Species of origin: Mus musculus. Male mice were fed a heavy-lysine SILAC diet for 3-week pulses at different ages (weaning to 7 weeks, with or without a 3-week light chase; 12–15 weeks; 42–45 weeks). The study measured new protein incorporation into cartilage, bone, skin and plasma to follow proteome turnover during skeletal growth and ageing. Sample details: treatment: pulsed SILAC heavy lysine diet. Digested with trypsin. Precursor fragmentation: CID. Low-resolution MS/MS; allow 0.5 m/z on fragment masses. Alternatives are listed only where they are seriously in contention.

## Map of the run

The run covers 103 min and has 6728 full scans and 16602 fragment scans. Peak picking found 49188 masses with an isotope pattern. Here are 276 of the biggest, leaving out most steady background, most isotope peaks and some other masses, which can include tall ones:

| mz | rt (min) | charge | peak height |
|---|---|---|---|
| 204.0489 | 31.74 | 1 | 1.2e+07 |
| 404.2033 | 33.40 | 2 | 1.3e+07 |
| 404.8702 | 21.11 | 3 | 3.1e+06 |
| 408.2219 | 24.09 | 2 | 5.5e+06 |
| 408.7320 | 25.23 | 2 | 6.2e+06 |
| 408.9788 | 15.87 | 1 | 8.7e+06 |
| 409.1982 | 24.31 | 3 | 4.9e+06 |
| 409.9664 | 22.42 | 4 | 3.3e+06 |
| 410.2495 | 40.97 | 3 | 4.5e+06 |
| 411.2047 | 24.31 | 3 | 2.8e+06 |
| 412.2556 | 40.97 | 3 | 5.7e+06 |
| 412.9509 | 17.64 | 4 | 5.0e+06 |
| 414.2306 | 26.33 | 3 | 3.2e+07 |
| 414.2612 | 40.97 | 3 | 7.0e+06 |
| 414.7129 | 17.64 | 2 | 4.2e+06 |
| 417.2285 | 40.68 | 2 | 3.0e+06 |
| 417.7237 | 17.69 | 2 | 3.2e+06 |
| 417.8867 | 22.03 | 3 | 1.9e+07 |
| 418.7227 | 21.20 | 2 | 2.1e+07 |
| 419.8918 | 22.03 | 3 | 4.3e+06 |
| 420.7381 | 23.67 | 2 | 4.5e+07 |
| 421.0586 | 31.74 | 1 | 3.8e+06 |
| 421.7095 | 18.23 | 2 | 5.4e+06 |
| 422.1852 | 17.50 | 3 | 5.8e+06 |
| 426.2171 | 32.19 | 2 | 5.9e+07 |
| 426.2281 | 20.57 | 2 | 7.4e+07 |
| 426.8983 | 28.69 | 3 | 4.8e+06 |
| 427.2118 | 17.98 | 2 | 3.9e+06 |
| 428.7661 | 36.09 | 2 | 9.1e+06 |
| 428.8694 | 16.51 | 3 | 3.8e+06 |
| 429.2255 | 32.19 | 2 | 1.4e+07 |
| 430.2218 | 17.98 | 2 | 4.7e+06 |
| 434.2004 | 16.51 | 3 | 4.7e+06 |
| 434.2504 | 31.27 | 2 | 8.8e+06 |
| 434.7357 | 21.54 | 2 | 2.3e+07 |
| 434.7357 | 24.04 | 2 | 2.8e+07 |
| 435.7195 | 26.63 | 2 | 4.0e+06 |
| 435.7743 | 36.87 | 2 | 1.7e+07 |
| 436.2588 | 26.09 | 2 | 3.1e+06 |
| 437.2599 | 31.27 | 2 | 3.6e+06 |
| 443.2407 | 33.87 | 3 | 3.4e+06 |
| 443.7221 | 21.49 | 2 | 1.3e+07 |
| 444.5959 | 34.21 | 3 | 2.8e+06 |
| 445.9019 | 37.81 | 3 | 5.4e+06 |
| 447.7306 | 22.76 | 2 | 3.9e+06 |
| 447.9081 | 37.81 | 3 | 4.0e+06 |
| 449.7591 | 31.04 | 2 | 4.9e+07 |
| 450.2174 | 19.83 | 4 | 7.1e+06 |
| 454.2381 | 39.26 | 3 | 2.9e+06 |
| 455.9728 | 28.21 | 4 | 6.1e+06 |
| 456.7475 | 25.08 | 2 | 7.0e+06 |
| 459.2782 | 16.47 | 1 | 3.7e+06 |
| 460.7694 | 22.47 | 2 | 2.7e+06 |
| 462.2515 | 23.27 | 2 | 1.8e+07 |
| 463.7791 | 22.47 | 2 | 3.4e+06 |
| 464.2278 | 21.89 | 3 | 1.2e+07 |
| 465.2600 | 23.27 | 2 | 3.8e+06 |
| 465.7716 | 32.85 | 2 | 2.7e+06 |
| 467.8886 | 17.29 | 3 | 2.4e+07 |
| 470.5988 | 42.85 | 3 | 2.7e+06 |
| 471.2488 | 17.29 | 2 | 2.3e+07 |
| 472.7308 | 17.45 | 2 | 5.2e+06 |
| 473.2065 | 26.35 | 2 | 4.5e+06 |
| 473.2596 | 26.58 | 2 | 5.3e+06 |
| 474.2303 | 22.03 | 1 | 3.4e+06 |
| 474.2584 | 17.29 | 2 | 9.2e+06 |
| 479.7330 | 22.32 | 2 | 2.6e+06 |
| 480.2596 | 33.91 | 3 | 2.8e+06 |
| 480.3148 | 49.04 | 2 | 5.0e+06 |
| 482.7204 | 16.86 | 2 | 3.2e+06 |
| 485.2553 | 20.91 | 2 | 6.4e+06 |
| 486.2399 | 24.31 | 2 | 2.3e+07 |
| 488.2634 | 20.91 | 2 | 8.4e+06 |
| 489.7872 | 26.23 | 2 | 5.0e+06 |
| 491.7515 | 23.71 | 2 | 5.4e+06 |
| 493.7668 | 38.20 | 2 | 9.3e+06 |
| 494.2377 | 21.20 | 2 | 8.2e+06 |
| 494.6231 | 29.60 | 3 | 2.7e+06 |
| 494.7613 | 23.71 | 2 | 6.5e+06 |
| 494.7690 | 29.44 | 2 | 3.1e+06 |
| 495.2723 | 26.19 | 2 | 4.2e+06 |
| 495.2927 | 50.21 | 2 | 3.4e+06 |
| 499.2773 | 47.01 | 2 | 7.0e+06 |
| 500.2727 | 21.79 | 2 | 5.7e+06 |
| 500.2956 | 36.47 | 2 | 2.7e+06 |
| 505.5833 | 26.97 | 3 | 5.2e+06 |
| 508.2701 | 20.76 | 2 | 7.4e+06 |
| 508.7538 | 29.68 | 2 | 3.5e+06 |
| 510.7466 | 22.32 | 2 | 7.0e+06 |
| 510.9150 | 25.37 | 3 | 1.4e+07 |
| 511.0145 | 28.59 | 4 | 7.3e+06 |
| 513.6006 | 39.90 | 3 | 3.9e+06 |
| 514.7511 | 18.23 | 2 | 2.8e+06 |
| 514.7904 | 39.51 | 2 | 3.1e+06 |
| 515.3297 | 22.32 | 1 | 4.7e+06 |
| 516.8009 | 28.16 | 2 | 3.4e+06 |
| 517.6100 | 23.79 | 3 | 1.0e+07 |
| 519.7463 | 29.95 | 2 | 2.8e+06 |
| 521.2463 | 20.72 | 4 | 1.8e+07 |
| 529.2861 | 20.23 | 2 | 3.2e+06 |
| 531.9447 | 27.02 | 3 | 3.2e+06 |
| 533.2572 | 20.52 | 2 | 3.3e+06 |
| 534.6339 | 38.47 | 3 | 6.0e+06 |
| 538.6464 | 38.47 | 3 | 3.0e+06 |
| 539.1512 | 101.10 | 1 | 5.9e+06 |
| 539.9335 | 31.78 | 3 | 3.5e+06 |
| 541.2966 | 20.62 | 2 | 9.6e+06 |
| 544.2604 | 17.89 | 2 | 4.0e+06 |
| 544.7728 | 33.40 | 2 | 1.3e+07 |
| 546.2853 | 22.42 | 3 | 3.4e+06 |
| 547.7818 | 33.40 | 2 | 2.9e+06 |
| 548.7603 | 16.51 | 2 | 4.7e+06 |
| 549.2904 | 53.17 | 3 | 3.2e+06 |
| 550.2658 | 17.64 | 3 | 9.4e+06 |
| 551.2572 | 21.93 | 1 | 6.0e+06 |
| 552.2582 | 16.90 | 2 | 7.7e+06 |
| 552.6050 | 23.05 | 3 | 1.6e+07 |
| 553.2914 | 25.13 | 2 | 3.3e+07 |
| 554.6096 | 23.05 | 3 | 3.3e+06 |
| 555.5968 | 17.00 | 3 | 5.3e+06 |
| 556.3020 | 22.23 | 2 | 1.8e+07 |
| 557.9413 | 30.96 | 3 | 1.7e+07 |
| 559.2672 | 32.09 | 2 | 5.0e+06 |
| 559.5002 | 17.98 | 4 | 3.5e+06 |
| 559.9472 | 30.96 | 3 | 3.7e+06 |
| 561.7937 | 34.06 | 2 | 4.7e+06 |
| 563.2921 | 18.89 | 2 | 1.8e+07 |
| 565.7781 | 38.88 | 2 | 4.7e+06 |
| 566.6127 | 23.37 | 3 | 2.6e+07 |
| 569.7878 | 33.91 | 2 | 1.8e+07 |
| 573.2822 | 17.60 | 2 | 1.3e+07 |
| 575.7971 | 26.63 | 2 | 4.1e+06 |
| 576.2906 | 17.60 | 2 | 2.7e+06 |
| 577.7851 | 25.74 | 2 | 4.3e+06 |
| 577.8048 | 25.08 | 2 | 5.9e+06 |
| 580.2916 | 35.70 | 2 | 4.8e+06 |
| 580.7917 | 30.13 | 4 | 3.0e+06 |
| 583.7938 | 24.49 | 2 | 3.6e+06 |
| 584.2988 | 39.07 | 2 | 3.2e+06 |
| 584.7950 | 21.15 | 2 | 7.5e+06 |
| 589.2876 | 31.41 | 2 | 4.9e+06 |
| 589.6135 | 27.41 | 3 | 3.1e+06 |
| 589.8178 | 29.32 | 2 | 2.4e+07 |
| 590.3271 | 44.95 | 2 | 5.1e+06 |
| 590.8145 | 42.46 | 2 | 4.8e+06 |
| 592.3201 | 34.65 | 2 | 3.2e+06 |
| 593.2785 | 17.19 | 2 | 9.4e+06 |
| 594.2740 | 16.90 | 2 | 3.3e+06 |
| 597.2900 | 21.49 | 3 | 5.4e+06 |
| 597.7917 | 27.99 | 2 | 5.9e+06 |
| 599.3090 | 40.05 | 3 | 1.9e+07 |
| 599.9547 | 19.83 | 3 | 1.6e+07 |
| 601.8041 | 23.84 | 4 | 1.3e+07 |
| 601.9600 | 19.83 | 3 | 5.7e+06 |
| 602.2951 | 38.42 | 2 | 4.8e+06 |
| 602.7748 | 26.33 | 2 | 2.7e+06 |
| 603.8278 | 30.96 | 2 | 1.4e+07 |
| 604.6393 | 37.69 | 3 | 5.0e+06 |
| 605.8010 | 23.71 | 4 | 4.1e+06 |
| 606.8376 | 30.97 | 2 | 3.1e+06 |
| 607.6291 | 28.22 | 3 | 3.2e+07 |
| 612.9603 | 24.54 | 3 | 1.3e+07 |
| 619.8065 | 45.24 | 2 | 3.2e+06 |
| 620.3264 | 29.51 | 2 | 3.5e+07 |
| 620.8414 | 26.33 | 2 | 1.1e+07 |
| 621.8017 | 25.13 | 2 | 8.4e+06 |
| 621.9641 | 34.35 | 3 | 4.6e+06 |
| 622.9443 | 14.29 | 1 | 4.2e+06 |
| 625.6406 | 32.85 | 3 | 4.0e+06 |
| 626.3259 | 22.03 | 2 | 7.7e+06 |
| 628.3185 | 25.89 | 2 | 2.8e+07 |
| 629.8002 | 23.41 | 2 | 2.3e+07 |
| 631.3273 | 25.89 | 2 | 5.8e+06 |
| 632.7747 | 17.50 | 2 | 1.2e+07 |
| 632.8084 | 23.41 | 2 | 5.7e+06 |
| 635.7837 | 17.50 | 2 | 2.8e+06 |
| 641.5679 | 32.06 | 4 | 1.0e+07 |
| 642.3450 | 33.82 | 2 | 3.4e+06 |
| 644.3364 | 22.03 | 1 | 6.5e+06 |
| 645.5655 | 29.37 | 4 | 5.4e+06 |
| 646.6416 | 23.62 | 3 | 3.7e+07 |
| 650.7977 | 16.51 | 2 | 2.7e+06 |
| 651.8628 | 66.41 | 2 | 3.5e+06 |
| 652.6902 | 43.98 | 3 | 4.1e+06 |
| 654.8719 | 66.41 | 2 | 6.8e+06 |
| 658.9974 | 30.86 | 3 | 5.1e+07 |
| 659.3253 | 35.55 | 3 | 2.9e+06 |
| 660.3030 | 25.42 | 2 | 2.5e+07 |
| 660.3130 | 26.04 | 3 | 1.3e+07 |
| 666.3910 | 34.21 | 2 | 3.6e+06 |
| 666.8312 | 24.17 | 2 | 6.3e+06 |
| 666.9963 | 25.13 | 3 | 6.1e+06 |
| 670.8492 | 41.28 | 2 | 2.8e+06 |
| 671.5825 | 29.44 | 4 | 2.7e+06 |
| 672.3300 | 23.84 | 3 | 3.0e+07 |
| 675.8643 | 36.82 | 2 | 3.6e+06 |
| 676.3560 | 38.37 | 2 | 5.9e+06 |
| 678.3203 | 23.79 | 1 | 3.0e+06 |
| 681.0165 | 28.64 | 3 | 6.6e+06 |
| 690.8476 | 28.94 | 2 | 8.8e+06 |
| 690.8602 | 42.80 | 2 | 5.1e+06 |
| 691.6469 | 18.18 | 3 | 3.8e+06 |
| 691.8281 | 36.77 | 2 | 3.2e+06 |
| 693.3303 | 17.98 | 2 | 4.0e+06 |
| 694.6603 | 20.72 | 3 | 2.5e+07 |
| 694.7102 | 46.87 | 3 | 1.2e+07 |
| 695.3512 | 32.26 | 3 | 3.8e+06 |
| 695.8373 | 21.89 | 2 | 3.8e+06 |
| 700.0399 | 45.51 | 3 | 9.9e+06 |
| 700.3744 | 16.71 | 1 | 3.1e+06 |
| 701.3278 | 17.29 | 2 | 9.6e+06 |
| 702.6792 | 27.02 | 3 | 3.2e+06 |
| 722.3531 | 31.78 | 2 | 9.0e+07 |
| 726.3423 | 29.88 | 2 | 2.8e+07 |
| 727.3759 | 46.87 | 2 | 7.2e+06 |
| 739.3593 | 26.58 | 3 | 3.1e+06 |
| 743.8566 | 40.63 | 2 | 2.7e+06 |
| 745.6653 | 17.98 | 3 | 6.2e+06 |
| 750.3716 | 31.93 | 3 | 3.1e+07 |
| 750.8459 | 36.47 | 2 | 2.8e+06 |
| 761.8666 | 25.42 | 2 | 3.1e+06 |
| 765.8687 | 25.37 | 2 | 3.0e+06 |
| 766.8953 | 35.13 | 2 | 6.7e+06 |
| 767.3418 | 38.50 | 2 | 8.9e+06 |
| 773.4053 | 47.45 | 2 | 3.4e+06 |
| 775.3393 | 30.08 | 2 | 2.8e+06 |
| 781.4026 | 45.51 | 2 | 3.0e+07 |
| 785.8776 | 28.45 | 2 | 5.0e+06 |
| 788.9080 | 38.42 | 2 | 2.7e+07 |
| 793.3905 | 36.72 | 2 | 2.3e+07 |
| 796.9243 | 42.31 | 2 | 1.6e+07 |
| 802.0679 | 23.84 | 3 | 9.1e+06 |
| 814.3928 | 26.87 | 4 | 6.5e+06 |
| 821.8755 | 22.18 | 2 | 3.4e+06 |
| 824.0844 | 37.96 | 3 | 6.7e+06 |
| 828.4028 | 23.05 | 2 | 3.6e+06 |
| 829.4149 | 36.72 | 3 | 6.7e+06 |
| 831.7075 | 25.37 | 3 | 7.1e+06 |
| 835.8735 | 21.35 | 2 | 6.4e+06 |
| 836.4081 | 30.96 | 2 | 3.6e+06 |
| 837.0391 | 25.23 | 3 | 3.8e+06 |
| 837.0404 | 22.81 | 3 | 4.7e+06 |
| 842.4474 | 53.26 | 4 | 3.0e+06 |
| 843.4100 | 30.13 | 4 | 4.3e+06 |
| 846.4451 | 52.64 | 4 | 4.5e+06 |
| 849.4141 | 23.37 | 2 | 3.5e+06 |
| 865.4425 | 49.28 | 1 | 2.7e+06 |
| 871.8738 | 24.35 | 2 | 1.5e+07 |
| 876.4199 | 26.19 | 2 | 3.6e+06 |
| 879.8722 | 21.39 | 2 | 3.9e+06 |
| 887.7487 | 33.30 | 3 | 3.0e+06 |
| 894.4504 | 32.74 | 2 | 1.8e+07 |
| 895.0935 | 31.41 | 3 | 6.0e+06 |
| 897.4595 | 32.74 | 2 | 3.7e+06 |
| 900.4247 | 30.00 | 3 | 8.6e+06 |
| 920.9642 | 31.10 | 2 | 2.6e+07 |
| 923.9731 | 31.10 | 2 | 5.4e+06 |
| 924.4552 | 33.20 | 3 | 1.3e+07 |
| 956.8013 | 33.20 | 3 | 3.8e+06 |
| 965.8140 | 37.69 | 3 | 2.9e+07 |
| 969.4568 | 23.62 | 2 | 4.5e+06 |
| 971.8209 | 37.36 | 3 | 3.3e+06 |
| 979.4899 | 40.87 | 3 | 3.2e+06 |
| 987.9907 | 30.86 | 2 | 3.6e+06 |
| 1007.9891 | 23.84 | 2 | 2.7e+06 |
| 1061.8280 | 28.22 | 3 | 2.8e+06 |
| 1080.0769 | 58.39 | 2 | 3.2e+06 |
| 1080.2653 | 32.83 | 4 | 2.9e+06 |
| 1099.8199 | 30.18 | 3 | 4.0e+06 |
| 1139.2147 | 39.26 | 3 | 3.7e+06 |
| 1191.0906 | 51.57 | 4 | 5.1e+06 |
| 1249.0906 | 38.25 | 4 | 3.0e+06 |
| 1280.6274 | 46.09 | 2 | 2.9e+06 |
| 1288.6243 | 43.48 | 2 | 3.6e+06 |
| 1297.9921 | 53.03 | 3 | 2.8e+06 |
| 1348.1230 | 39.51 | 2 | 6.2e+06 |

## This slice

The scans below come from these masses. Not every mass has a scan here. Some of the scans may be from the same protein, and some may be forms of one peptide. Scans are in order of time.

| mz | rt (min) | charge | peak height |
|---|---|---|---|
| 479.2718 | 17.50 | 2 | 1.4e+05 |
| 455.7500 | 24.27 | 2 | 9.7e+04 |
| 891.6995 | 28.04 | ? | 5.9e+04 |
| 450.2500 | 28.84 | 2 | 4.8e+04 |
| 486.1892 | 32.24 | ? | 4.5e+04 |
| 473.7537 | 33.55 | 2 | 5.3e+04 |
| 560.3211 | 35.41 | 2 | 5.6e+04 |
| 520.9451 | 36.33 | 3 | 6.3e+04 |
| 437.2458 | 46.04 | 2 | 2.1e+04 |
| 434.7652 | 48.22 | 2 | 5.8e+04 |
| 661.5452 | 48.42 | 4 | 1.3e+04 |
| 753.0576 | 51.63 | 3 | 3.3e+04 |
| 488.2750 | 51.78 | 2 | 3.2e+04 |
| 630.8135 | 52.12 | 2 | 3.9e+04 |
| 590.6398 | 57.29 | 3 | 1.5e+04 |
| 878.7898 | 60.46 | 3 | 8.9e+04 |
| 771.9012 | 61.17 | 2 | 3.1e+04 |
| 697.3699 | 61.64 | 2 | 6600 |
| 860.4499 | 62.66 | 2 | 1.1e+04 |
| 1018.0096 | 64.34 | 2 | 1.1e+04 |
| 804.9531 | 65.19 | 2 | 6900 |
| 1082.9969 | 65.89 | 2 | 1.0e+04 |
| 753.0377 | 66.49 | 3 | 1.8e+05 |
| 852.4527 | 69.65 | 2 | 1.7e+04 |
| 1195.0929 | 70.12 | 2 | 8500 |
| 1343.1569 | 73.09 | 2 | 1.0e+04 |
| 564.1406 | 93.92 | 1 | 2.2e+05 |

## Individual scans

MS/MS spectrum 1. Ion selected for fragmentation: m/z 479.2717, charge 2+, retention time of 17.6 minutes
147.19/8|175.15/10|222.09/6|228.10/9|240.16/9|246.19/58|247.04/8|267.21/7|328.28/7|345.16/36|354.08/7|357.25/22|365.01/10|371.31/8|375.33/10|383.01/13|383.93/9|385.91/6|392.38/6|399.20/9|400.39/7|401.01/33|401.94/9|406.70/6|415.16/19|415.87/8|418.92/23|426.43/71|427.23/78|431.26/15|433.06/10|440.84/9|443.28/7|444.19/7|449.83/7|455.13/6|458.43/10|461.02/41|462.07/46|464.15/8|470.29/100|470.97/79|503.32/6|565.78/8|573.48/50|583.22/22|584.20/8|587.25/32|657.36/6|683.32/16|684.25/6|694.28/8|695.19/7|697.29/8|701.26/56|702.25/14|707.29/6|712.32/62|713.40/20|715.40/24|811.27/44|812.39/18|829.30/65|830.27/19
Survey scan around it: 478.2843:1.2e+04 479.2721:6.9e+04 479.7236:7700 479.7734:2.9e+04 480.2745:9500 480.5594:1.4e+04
What each peak is: [(246.19, "y2"), (587.25, "y5"), (701.26, "y6"), (829.30, "y7"), (415.16, "y7++"), (371.31, "b3"), (583.22, "b5"), (712.32, "b6"), (811.27, "b7"), (228.10, "y2-H2O"), (240.16, "b2-NH3"), (354.08, "b3-NH3"), (694.28, "b6-H2O"), (470.29, "prec-H2O++"), (584.20, "b5 iso1"), (702.25, "y6 iso1"), (713.40, "b6 iso1"), (830.27, "y7 iso1")]
Assignment: KKNPDEVK [0.99]

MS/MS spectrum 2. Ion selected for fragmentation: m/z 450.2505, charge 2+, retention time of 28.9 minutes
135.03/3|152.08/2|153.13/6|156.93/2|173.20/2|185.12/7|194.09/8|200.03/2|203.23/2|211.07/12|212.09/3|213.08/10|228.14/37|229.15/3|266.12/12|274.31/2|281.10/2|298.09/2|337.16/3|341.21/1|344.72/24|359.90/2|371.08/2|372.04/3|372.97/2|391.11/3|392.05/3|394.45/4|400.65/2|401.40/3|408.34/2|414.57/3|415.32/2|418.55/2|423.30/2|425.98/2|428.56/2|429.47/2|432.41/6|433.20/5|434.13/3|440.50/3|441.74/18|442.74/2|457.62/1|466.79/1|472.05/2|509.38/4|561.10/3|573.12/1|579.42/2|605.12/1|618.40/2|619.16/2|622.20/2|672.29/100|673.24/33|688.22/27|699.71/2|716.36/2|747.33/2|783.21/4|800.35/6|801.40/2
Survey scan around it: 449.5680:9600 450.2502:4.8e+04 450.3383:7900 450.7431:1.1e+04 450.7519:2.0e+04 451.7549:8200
What each peak is: [(153.13, "y1"), (394.45, "y3"), (509.38, "y4"), (672.29, "y5"), (800.35, "y6"), (228.14, "b2"), (391.11, "b3"), (747.33, "b6"), (135.03, "y1-H2O"), (211.07, "b2-NH3"), (200.03, "a2"), (673.24, "y5 iso1"), (801.40, "y6 iso1")]
Assignment: VQYDLQK(+6.02) [0.99]

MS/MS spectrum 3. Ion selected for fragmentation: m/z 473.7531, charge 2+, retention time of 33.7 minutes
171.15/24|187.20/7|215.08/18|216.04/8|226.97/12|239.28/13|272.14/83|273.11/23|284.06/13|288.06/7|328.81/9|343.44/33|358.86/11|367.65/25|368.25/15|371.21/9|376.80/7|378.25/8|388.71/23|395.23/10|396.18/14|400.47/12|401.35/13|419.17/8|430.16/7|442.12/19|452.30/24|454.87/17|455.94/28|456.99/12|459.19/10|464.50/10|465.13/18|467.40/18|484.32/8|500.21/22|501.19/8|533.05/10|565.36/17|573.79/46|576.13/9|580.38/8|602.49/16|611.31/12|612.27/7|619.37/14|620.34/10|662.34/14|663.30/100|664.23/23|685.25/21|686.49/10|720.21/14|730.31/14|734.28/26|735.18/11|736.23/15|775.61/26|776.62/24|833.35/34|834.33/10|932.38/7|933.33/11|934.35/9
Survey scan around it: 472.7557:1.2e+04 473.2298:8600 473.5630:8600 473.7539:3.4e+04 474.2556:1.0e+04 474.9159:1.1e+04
What each peak is: [(371.21, "y3"), (500.21, "y4"), (663.30, "y5"), (388.71, "y6++"), (833.35, "y7"), (171.15, "b2"), (284.06, "b3"), (430.16, "b4-NH3"), (619.37, "a6"), (501.19, "y4 iso1"), (664.23, "y5 iso1"), (834.33, "y7 iso1")]
Assignment: LGIYEAM(+15.99)K(+6.02) [0.98]

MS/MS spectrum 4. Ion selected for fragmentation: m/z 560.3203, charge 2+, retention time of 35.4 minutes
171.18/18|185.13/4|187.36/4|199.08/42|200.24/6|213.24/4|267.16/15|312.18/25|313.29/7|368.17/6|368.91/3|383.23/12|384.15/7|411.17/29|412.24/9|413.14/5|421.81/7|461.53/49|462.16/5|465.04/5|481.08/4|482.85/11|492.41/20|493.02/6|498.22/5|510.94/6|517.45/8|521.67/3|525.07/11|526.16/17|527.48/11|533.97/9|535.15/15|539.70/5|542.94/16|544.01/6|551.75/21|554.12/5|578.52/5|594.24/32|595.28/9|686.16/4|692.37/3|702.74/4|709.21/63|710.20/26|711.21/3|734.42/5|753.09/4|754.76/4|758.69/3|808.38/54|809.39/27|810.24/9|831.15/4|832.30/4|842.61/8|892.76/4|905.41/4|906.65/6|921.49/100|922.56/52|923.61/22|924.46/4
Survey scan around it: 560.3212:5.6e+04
What each peak is: [(267.16, "y2"), (368.17, "y3"), (594.24, "y5"), (709.21, "y6"), (808.38, "y7"), (921.49, "y8"), (461.53, "y8++"), (199.08, "b2"), (312.18, "b3"), (411.17, "b4"), (526.16, "b5"), (734.42, "b7-H2O"), (171.18, "a2"), (383.23, "a4"), (412.24, "b4 iso1"), (595.28, "y5 iso1"), (710.20, "y6 iso1"), (809.39, "y7 iso1"), (922.56, "y8 iso1")]
Assignment: VVIVDPETNK(+6.02) [0.99]

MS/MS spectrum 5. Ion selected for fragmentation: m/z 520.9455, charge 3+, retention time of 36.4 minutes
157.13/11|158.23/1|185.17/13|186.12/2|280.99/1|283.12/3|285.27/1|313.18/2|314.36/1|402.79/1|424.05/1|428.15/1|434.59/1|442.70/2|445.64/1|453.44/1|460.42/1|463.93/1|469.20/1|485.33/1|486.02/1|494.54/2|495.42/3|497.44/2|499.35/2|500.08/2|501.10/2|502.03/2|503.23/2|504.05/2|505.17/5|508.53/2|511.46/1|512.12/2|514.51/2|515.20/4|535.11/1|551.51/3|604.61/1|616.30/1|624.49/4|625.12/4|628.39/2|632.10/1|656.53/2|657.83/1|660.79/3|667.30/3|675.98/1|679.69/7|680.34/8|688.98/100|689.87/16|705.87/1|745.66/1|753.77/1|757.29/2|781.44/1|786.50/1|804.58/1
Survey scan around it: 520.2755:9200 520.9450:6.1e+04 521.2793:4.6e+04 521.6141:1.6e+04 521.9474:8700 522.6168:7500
What each peak is: [(551.51, "y10++"), (625.12, "y11++"), (688.98, "y13++"), (185.17, "b2"), (313.18, "b4"), (157.13, "a2")]
Assignment: AIGAFAAADSFDHK(+6.02)K(+6.02) [0.65]

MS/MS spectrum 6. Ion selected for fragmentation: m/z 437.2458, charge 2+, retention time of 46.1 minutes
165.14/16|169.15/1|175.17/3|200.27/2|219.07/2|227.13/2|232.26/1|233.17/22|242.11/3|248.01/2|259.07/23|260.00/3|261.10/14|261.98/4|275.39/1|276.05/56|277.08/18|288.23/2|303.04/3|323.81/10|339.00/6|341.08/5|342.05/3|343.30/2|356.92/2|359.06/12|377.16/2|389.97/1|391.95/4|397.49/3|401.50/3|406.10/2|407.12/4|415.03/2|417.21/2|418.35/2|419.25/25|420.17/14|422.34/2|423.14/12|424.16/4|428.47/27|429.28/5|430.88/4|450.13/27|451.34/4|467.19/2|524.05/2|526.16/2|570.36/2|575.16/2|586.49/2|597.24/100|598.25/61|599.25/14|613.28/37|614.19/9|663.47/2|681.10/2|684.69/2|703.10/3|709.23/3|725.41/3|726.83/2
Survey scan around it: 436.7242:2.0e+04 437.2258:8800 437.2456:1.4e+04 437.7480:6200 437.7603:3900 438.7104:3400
What each peak is: [(613.28, "y5"), (261.10, "b2"), (233.17, "a2"), (428.47, "prec-H2O++"), (614.19, "y5 iso1")]
Assignment: FLSEMLK(+6.02) [0.45]

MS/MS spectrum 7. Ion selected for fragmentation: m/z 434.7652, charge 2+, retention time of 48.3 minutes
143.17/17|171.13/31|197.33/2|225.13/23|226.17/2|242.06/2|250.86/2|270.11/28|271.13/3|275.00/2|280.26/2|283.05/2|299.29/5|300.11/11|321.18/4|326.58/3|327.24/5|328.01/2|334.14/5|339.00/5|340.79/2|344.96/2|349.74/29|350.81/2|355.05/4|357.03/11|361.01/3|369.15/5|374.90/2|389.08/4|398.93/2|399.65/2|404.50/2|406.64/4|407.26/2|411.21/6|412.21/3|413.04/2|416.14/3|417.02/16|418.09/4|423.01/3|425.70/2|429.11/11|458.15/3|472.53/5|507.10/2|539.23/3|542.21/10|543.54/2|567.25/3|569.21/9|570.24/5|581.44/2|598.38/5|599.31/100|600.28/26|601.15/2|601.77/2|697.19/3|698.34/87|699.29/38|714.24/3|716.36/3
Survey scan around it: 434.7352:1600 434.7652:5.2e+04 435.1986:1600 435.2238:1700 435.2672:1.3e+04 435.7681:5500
What each peak is: [(300.11, "y2"), (429.11, "y3"), (542.21, "y4"), (599.31, "y5"), (698.34, "y6"), (349.74, "y6++"), (171.13, "b2"), (270.11, "b3"), (327.24, "b4"), (569.21, "b6"), (716.36, "b7"), (411.21, "y3-H2O"), (143.17, "a2"), (242.06, "a3"), (600.28, "y5 iso1"), (699.29, "y6 iso1")]
Assignment: GLVGIEFK(+6.02) [0.99]

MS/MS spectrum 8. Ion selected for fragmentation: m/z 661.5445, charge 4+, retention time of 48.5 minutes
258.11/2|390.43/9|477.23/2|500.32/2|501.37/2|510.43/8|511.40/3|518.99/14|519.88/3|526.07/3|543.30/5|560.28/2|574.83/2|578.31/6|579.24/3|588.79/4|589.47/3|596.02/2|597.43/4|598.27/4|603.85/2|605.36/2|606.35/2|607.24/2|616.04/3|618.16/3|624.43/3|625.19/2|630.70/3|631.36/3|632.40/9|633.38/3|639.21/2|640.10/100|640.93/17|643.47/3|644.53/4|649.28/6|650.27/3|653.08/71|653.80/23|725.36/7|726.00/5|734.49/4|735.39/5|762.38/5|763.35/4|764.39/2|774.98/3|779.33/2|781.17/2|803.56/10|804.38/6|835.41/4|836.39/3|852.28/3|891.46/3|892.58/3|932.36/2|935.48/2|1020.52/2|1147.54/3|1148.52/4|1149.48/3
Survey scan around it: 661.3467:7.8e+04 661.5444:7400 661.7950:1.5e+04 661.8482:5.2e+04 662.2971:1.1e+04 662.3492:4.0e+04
What each peak is: [(891.46, "y7"), (1020.52, "y8"), (632.40, "y11++"), (725.36, "y13++"), (774.98, "y14++"), (781.17, "b6"), (852.28, "b7"), (803.56, "y15++ or b15-H2O++")]
Assignment: EEM(+15.99)DLM(+15.99)AWGVDAGSVEQHINSHR [0.90]

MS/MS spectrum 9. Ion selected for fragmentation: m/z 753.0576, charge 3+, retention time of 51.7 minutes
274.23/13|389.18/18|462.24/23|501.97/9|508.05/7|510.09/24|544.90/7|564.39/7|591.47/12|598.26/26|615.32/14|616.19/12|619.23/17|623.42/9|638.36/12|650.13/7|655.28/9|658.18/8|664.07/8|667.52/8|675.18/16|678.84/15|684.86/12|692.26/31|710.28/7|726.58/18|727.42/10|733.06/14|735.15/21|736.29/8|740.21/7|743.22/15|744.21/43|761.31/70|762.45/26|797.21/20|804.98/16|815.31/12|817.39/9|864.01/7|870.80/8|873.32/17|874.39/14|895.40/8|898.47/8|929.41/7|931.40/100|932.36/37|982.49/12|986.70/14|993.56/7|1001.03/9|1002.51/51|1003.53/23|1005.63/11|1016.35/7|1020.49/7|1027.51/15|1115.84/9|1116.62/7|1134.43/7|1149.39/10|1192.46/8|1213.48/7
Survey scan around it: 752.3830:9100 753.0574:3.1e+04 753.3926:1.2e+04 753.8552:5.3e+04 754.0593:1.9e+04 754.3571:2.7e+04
What each peak is: [(598.26, "y5"), (761.31, "y6"), (931.40, "y8"), (1002.51, "y9"), (501.97, "y9++"), (638.36, "y11++"), (1005.63, "y18++"), (623.42, "b5"), (895.40, "b8"), (982.49, "b9"), (664.07, "b12++"), (692.26, "b13++"), (619.23, "b11-H2O++"), (993.56, "b18-H2O++"), (655.28, "b12-NH3++ or b12-H2O++"), (762.45, "y6 iso1"), (932.36, "y8 iso1"), (1003.53, "y9 iso1")]
Assignment: IK(+6.02)DFLQGSSC(+57.02)IAGIYNETTK(+6.02) [0.99]

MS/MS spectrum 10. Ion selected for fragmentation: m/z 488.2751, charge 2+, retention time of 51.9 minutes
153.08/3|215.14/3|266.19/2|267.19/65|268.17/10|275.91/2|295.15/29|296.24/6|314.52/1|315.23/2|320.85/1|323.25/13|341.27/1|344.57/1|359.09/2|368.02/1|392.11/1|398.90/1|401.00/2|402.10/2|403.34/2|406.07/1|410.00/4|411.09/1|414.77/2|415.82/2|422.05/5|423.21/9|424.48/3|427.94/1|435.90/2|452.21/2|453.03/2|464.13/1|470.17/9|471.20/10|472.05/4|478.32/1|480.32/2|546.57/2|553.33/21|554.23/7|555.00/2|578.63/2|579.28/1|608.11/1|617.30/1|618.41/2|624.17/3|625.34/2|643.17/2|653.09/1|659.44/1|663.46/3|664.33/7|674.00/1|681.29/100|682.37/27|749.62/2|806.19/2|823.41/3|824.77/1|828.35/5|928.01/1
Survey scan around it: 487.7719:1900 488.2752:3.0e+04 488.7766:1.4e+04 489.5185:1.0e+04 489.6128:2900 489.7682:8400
What each peak is: [(153.08, "y1"), (323.25, "y3"), (553.33, "y5"), (681.29, "y6"), (828.35, "y7"), (295.15, "b2"), (423.21, "b3"), (554.23, "b4"), (823.41, "b7"), (663.46, "y6-H2O"), (664.33, "y6-NH3"), (267.19, "a2"), (682.37, "y6 iso1")]
Assignment: FFQMVGLK(+6.02) [0.99]

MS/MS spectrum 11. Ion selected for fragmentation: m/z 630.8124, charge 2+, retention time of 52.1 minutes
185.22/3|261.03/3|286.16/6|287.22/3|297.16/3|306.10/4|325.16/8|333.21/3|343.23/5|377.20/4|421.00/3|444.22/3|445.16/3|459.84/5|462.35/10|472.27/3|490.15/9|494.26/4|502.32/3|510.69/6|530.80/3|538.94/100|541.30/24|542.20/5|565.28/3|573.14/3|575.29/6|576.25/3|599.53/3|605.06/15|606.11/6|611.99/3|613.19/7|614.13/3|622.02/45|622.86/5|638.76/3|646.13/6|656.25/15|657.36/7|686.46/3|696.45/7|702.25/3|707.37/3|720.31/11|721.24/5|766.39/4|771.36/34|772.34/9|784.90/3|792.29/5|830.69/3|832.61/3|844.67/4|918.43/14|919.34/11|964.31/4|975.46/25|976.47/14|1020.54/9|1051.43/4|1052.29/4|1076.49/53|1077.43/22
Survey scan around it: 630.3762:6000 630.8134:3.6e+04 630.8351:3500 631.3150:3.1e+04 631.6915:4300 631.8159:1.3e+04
What each peak is: [(297.16, "y3"), (444.22, "y4"), (541.30, "y5"), (656.25, "y6"), (771.36, "y7"), (918.43, "y8"), (459.84, "y8++"), (975.46, "y9"), (1076.49, "y10"), (538.94, "y10++"), (185.22, "b2"), (286.16, "b3"), (343.23, "b4"), (490.15, "b5"), (720.31, "b7"), (1051.43, "b10"), (325.16, "b4-H2O"), (472.27, "b5-H2O"), (702.25, "b7-H2O"), (462.35, "a5"), (622.02, "prec-H2O++"), (542.20, "y5 iso1"), (657.36, "y6 iso1"), (721.24, "b7 iso1"), (772.34, "y7 iso1"), (976.47, "y9 iso1"), (1077.43, "y10 iso1")]
Assignment: AITGFDDPFSGK(+6.02) [0.99]

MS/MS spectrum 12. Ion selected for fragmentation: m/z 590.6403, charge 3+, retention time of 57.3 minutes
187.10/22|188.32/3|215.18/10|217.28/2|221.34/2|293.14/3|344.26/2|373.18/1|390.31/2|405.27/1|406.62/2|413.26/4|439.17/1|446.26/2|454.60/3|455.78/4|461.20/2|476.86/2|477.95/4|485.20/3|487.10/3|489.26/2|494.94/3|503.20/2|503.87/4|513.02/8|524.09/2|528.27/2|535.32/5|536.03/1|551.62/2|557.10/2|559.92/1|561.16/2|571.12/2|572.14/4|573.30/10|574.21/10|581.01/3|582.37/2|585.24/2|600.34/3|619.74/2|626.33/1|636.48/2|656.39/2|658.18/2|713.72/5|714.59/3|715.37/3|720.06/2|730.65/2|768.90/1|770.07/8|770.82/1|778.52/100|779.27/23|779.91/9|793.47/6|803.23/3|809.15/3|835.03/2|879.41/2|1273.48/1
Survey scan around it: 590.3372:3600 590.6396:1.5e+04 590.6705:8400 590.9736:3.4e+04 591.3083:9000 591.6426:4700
What each peak is: [(413.26, "y3"), (528.27, "y4"), (535.32, "y8++"), (778.52, "y12++"), (835.03, "y13++"), (215.18, "b2"), (572.14, "b5"), (187.10, "a2")]
Assignment: TIEDLELHYQDFIK(+6.02) [0.98]

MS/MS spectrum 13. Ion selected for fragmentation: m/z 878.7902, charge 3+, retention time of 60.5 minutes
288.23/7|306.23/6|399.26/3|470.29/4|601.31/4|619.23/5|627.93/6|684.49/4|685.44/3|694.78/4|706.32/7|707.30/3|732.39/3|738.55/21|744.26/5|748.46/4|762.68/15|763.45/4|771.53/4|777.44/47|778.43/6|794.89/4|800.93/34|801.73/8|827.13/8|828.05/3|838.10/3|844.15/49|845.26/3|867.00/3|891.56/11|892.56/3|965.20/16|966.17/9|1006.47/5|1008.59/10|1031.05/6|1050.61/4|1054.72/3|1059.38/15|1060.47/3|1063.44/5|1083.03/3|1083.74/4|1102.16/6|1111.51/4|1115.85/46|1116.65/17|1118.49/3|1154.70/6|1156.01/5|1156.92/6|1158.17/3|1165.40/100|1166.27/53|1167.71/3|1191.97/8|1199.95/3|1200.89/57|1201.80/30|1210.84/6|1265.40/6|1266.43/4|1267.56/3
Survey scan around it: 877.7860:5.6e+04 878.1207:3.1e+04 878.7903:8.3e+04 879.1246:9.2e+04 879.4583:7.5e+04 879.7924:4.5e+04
What each peak is: [(306.23, "y3"), (706.32, "y7"), (1111.51, "y10"), (844.15, "y16++"), (1054.72, "y20++"), (1083.03, "y21++"), (399.26, "b4"), (470.29, "b5"), (627.93, "b13++"), (684.49, "b14++"), (762.68, "b16++"), (827.13, "b17++"), (965.20, "b19++"), (1008.59, "b20++"), (1059.38, "b21++"), (1115.85, "b22++"), (1165.40, "b23++"), (777.44, "b23+++"), (1200.89, "b24++"), (800.93, "b24+++"), (1265.40, "b25++"), (288.23, "y3-H2O"), (738.55, "b22-H2O+++ or b22-NH3+++"), (891.56, "b9 or b18++"), (707.30, "y7 iso1")]
Assignment: TLLAAGDK(+6.02)DGDGK(+6.02)IGVEEFSTLVAES [0.99]

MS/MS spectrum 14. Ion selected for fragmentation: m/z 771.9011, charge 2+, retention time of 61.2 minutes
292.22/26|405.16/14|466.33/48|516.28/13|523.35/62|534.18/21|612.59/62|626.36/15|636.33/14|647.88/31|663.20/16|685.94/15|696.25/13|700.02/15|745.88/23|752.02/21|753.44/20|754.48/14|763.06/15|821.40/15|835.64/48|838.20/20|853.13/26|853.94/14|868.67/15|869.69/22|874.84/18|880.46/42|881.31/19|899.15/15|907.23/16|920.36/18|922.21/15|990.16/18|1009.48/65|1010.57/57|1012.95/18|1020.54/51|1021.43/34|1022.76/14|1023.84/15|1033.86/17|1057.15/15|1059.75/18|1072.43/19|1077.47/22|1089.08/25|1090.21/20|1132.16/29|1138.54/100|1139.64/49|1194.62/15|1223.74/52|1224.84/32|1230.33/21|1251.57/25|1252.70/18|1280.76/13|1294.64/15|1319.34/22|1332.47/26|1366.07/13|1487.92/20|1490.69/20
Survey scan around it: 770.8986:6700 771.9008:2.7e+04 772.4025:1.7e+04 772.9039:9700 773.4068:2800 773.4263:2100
What each peak is: [(466.33, "y4"), (523.35, "y5"), (636.33, "y6"), (880.46, "y8"), (1009.48, "y9"), (1138.54, "y10"), (1251.57, "y11"), (626.36, "y11++"), (700.02, "y12++"), (292.22, "b3"), (405.16, "b4"), (534.18, "b5"), (663.20, "b6"), (907.23, "b8"), (1020.54, "b9"), (1077.47, "b10"), (516.28, "b5-H2O"), (763.06, "prec-H2O++"), (881.31, "y8 iso1"), (1021.43, "b9 iso1"), (1139.64, "y10 iso1"), (1252.70, "y11 iso1")]
Assignment: SGFIEEDELGSILK(+6.02) [0.99]

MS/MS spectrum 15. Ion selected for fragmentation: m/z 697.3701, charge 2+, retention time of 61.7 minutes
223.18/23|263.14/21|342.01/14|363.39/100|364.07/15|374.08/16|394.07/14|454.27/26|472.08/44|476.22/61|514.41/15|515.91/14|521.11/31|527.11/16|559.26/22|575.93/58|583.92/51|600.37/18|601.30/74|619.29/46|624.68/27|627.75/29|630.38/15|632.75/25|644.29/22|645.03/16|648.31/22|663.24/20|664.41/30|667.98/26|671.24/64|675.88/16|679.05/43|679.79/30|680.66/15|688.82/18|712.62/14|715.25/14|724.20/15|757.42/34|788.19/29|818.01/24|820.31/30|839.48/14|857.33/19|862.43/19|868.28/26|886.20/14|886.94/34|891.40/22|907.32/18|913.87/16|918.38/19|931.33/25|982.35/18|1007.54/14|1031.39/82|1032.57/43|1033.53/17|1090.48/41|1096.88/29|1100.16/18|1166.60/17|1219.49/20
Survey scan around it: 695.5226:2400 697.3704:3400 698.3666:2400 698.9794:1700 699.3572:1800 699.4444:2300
What each peak is: [(363.39, "y3"), (476.22, "y4"), (862.43, "y7"), (374.08, "b3"), (645.03, "b6"), (918.38, "b8"), (1031.39, "b9"), (1032.57, "b9 iso1")]
Assignment: DEETGLC(+57.02)LLPLK(+6.02) [0.35]

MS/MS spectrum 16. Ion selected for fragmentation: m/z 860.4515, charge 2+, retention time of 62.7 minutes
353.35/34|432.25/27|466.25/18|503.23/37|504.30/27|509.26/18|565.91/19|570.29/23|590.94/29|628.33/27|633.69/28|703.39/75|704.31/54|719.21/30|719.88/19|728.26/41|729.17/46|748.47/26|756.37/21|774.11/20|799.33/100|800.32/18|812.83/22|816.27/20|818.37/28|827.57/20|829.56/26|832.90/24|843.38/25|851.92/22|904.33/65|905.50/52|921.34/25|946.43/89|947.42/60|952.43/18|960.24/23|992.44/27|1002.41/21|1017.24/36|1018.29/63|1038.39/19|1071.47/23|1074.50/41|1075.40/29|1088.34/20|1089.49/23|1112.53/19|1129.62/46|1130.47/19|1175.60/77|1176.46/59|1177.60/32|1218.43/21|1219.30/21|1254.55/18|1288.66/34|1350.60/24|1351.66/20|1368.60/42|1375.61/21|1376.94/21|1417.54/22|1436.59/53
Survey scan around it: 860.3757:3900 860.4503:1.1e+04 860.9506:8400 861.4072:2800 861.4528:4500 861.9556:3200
What each peak is: [(353.35, "y3"), (466.25, "y4"), (728.26, "y6"), (799.33, "y7"), (946.43, "y8"), (1074.50, "y9"), (1175.60, "y10"), (1288.66, "y11"), (1375.61, "y12"), (432.25, "b5"), (921.34, "b9"), (992.44, "b10"), (1254.55, "b12"), (628.33, "b7-H2O"), (756.37, "b8-H2O"), (1089.49, "b11-H2O"), (1350.60, "b13-NH3"), (1436.59, "b14-H2O"), (800.32, "y7 iso1"), (947.42, "y8 iso1"), (1075.40, "y9 iso1"), (1176.46, "y10 iso1"), (1351.66, "b13-NH3 iso1")]
Assignment: SGSLSLTQFADM(+15.99)ISLK(+6.02) [0.99]

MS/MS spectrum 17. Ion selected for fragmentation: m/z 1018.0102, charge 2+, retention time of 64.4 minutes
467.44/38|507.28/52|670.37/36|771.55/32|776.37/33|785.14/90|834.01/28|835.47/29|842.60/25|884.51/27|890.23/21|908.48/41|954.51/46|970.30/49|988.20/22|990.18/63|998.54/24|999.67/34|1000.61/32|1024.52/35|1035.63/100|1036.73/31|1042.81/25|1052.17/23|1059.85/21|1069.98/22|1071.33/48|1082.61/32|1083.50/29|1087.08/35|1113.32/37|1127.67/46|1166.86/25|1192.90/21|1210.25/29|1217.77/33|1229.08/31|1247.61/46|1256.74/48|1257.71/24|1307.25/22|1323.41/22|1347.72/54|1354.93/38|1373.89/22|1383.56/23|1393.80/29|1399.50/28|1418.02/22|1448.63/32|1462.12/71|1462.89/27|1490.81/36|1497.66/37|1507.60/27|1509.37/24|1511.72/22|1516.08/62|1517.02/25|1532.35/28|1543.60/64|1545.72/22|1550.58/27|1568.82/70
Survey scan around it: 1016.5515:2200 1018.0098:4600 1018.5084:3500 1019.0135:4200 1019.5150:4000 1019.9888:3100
What each peak is: [(507.28, "y4"), (670.37, "y5"), (771.55, "y6"), (884.51, "y7"), (998.54, "y8"), (1127.67, "y9"), (1256.74, "y10"), (1568.82, "y13"), (785.14, "y13++"), (842.60, "y14++"), (467.44, "b4"), (908.48, "b8"), (1511.72, "b13-NH3"), (1257.71, "y10 iso1")]
Assignment: GFFDPNTEENLTYLQLK(+6.02) [0.99]

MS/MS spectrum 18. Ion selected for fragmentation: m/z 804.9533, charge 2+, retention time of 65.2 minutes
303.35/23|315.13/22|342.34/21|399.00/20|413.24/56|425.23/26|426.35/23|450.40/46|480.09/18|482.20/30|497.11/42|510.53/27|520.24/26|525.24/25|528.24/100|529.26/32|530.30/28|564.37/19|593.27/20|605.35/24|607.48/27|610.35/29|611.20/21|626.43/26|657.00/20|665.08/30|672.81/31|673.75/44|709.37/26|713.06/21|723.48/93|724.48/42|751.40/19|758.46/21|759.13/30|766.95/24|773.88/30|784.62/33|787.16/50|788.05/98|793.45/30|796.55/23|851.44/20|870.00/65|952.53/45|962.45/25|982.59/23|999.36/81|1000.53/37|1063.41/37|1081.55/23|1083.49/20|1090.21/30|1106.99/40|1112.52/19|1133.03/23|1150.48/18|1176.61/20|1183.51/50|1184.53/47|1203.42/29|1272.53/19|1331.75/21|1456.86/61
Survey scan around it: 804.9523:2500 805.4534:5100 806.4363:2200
What each peak is: [(413.24, "y3"), (528.24, "y4"), (758.46, "y6"), (999.36, "y8"), (1112.52, "y9"), (1183.51, "y10"), (713.06, "y12++"), (497.11, "b5"), (610.35, "b6"), (723.48, "b7"), (851.44, "b8"), (952.53, "b9"), (1081.55, "b10"), (1456.86, "b13"), (480.09, "b5-NH3"), (593.27, "b6-NH3"), (529.26, "y4 iso1"), (724.48, "b7 iso1"), (1000.53, "y8 iso1")]
Assignment: ALLQAILQTEDM(+15.99)LK(+6.02) [0.99]

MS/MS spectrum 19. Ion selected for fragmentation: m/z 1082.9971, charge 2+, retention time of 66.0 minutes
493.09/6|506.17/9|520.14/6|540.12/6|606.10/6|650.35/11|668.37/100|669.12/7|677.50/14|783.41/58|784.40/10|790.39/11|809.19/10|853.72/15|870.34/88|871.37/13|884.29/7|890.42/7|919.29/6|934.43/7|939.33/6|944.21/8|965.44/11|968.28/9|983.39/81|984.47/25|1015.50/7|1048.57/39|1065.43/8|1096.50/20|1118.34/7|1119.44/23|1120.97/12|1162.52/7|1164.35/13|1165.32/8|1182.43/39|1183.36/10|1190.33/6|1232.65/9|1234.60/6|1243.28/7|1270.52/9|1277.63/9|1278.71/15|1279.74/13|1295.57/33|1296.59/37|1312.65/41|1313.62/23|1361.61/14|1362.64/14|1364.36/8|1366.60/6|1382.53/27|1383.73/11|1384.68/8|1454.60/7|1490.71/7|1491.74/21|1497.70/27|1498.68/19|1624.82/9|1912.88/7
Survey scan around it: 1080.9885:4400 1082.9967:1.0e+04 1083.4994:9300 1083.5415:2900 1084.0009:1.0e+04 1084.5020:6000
What each peak is: [(668.37, "y6"), (783.41, "y7"), (870.34, "y8"), (983.39, "y9"), (1096.50, "y10"), (1312.65, "y12"), (1182.43, "b10"), (1295.57, "b11"), (1382.53, "b12"), (1497.70, "b13"), (650.35, "y6-H2O"), (965.44, "y9-H2O"), (890.42, "y16-H2O++"), (1164.35, "b10-H2O"), (1277.63, "b11-H2O"), (784.40, "y7 iso1"), (871.37, "y8 iso1"), (984.47, "y9 iso1"), (1165.32, "b10-H2O iso1"), (1183.36, "b10 iso1"), (1313.62, "y12 iso1"), (1383.73, "b12 iso1"), (1498.68, "b13 iso1")]
Assignment: GYFNEELSEILSDPSDDTK(+6.02) [0.90]

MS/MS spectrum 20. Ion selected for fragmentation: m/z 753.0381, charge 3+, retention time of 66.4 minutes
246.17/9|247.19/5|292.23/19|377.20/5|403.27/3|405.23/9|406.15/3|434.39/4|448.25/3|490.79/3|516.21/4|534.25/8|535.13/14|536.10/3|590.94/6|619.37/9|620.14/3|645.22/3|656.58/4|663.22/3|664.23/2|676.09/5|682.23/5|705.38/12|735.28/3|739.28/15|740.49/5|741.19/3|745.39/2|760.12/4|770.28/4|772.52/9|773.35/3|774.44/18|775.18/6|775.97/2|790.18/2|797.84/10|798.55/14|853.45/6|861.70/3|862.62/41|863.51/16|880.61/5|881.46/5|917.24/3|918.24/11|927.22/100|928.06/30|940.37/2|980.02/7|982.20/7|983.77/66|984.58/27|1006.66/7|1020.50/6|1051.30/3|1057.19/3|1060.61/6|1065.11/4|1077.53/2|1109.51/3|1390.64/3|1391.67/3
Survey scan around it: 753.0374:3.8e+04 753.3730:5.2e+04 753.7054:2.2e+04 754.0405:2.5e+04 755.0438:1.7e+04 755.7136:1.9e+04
Against scan 14, this peptide measures about 714.30 Da heavier. Recurring here: that scan's b3, b4, b5, b6, b9 and b10. Shifted by that mass, divided by the ion's charge: scan 14's y11++ to 983.77 (y18++ here), y12++ to 1057.19 (y19++ here).
What each peak is: [(246.17, "y2"), (448.25, "y4"), (535.13, "y5"), (682.23, "y6"), (739.28, "y7"), (434.39, "y8++"), (490.79, "y9++"), (590.94, "y11++"), (619.37, "y12++"), (676.09, "y13++"), (797.84, "y15++"), (862.62, "y16++"), (927.22, "y17++"), (983.77, "y18++"), (1057.19, "y19++"), (705.38, "y19+++"), (292.23, "b3"), (405.23, "b4"), (534.25, "b5"), (663.22, "b6"), (1020.50, "b9"), (1077.53, "b10"), (1390.64, "b13"), (1006.66, "b19++"), (516.21, "b5-H2O"), (645.22, "b6-H2O"), (377.20, "a4"), (918.24, "y17-H2O++ or y17-NH3++"), (406.15, "b4 iso1"), (536.10, "y5 iso1"), (1391.67, "b13 iso1")]
Assignment: SGFIEEDELGSILKGFSSDAR [0.99]

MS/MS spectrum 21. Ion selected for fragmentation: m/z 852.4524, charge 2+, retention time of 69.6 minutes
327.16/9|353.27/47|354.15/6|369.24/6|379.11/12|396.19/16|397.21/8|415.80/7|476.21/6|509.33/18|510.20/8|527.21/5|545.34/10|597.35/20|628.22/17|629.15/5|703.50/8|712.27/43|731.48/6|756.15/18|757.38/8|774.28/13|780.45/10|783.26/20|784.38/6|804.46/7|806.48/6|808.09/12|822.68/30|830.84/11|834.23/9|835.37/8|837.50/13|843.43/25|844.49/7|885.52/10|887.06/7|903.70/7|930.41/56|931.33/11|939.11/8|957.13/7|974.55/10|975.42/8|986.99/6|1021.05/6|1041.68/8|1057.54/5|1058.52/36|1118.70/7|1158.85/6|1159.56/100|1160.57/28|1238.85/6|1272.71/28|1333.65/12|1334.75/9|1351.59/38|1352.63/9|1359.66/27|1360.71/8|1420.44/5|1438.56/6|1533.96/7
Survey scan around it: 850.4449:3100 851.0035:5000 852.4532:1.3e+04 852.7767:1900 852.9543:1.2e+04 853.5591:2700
Compared with scan 16, this peptide measures about 16.00 Da lighter. Recurring here: scan 16's y3. Shifted by that mass: scan 16's y6 to 712.27, y7 to 783.26, y8 to 930.41, y9 to 1058.52, y10 to 1159.56.
What each peak is: [(353.27, "y3"), (597.35, "y5"), (712.27, "y6"), (783.26, "y7"), (930.41, "y8"), (1058.52, "y9"), (1159.56, "y10"), (1272.71, "y11"), (1359.66, "y12"), (780.45, "y14++"), (545.34, "b6"), (774.28, "b8"), (1351.59, "b13"), (1438.56, "b14"), (327.16, "b4-H2O"), (527.21, "b6-H2O"), (628.22, "b7-H2O"), (1333.65, "b13-H2O"), (843.43, "prec-H2O++"), (354.15, "y3 iso1"), (629.15, "b7-H2O iso1"), (784.38, "y7 iso1"), (931.33, "y8 iso1"), (1160.57, "y10 iso1"), (1334.75, "b13-H2O iso1"), (1352.63, "b13 iso1"), (1360.71, "y12 iso1")]
Assignment: SGSLSLTQFADMISLK(+6.02) [0.99]

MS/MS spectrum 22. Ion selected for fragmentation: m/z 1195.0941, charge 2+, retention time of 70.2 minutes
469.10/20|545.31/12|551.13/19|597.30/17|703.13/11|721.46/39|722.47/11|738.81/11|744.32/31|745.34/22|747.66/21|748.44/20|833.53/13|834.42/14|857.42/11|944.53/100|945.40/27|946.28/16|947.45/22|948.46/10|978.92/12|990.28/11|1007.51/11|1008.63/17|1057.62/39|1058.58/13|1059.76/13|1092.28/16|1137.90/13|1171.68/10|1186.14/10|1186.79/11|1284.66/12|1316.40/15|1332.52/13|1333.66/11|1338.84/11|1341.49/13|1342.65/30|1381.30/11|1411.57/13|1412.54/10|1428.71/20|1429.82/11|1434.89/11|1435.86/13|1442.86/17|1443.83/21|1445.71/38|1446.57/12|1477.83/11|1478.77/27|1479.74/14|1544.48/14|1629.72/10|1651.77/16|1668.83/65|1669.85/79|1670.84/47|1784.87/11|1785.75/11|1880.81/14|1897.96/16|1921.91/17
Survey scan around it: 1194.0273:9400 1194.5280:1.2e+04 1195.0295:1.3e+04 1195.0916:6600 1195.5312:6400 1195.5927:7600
What each peak is: [(597.30, "y5"), (744.32, "y6"), (857.42, "y7"), (944.53, "y8"), (1057.62, "y9"), (1284.66, "y11"), (1442.86, "y13"), (1668.83, "y15"), (1897.96, "y17"), (721.46, "b7"), (947.45, "b9"), (1332.52, "b13"), (1445.71, "b14"), (1428.71, "b14-NH3"), (1186.14, "prec-H2O++"), (722.47, "b7 iso1"), (945.40, "y8 iso1"), (948.46, "b9 iso1"), (1058.58, "y9 iso1"), (1333.66, "b13 iso1"), (1429.82, "b14-NH3 iso1"), (1446.57, "b14 iso1"), (1669.85, "y15 iso1")]
Assignment: AVTGYNDPETGNIISLFQAMNK(+6.02) [0.99]

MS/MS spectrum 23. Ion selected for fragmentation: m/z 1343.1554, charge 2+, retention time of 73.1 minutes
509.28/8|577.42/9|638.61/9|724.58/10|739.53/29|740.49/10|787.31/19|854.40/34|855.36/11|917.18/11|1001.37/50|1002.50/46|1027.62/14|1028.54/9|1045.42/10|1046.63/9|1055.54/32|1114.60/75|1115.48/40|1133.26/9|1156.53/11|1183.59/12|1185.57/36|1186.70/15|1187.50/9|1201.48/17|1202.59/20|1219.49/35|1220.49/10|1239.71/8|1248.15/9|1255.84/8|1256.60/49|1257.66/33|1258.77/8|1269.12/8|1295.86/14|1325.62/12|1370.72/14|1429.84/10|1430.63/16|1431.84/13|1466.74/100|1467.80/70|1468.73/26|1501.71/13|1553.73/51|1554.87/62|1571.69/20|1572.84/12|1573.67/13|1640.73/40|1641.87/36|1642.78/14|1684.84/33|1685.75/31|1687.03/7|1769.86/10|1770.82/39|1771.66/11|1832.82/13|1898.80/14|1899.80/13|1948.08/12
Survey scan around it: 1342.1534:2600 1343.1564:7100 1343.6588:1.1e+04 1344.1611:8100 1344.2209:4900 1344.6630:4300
What each peak is: [(509.28, "y4"), (739.53, "y6"), (854.40, "y7"), (1001.37, "y8"), (1114.60, "y9"), (1185.57, "y10"), (1256.60, "y11"), (1466.74, "y13"), (1553.73, "y14"), (1640.73, "y15"), (1769.86, "y16"), (1898.80, "y17"), (1156.53, "y21++"), (787.31, "b8"), (1045.42, "b10"), (1219.49, "b12"), (1571.69, "b16"), (1684.84, "b17"), (1239.71, "y11-NH3"), (1201.48, "b12-H2O"), (740.49, "y6 iso1"), (855.36, "y7 iso1"), (1115.48, "y9 iso1"), (1186.70, "y10 iso1"), (1220.49, "b12 iso1"), (1257.66, "y11 iso1"), (1467.80, "y13 iso1"), (1572.84, "b16 iso1"), (1641.87, "y15 iso1"), (1685.75, "b17 iso1"), (1899.80, "y17 iso1")]
Assignment: SSSLSDPLEESSPIAAIFDTENLEK(+6.02) [0.99]

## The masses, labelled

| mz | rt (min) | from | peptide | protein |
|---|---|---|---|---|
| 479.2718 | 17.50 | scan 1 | KKNPDEVK | Pvalb |
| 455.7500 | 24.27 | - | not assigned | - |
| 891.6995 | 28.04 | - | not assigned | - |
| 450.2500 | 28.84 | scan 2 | VQYDLQK(+6.02) | Dsp |
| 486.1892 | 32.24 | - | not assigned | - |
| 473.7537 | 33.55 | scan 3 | LGIYEAM(+15.99)K(+6.02) | Dsp |
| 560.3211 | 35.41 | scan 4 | VVIVDPETNK(+6.02) | Dsp |
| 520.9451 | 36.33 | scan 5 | AIGAFAAADSFDHK(+6.02)K(+6.02) (uncertain) | Pvalb, if the peptide is right |
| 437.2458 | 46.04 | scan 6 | FLSEMLK(+6.02) (only a guess) | Dsp, if the peptide is right |
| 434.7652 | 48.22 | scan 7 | GLVGIEFK(+6.02) | Dsp |
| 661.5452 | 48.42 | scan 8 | EEM(+15.99)DLM(+15.99)AWGVDAGSVEQHINSHR | Dsp |
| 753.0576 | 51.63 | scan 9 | IK(+6.02)DFLQGSSC(+57.02)IAGIYNETTK(+6.02) | Dsp |
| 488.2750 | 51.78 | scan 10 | FFQMVGLK(+6.02) | Pvalb |
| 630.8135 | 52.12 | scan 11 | AITGFDDPFSGK(+6.02) | Dsp |
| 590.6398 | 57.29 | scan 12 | TIEDLELHYQDFIK(+6.02) | Dsp |
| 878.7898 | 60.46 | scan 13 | TLLAAGDK(+6.02)DGDGK(+6.02)IGVEEFSTLVAES | Pvalb |
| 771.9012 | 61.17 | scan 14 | SGFIEEDELGSILK(+6.02) | Pvalb |
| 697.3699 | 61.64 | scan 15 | DEETGLC(+57.02)LLPLK(+6.02) (only a guess) | Dsp, if the peptide is right |
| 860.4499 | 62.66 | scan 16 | SGSLSLTQFADM(+15.99)ISLK(+6.02) | Dsp |
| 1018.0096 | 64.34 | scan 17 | GFFDPNTEENLTYLQLK(+6.02) | Dsp |
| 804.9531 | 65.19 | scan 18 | ALLQAILQTEDM(+15.99)LK(+6.02) | Dsp |
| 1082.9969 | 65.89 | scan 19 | GYFNEELSEILSDPSDDTK(+6.02) | Dsp |
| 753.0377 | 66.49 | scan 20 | SGFIEEDELGSILKGFSSDAR | Pvalb |
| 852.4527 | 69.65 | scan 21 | SGSLSLTQFADMISLK(+6.02) | Dsp |
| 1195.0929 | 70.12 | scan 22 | AVTGYNDPETGNIISLFQAMNK(+6.02) | Dsp |
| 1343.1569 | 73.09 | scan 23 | SSSLSDPLEESSPIAAIFDTENLEK(+6.02) | Dsp |
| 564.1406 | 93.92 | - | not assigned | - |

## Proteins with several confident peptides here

- Scans 1, 10, 13, 14 and 20: 5 peptides of Parvalbumin alpha (Pvalb, P32848). These scans cover residues 30-45, 56-76 and 85-110 of its 110 residues. Scan 5 may belong here too.
- Scans 2, 3, 4, 7, 8, 9, 11, 12, 16, 17, 18, 19, 21, 22 and 23: 14 peptides of Desmoplakin (Dsp, E9Q557). These scans cover residues 212-234, 591-604, 784-797, 1522-1528, 2104-2115, 2262-2281, 2284-2291, 2331-2338, 2347-2368, 2407-2442, 2478-2487, 2561-2576 and 2618-2642 of its 2883 residues. Scans 6 and 15 may belong here too.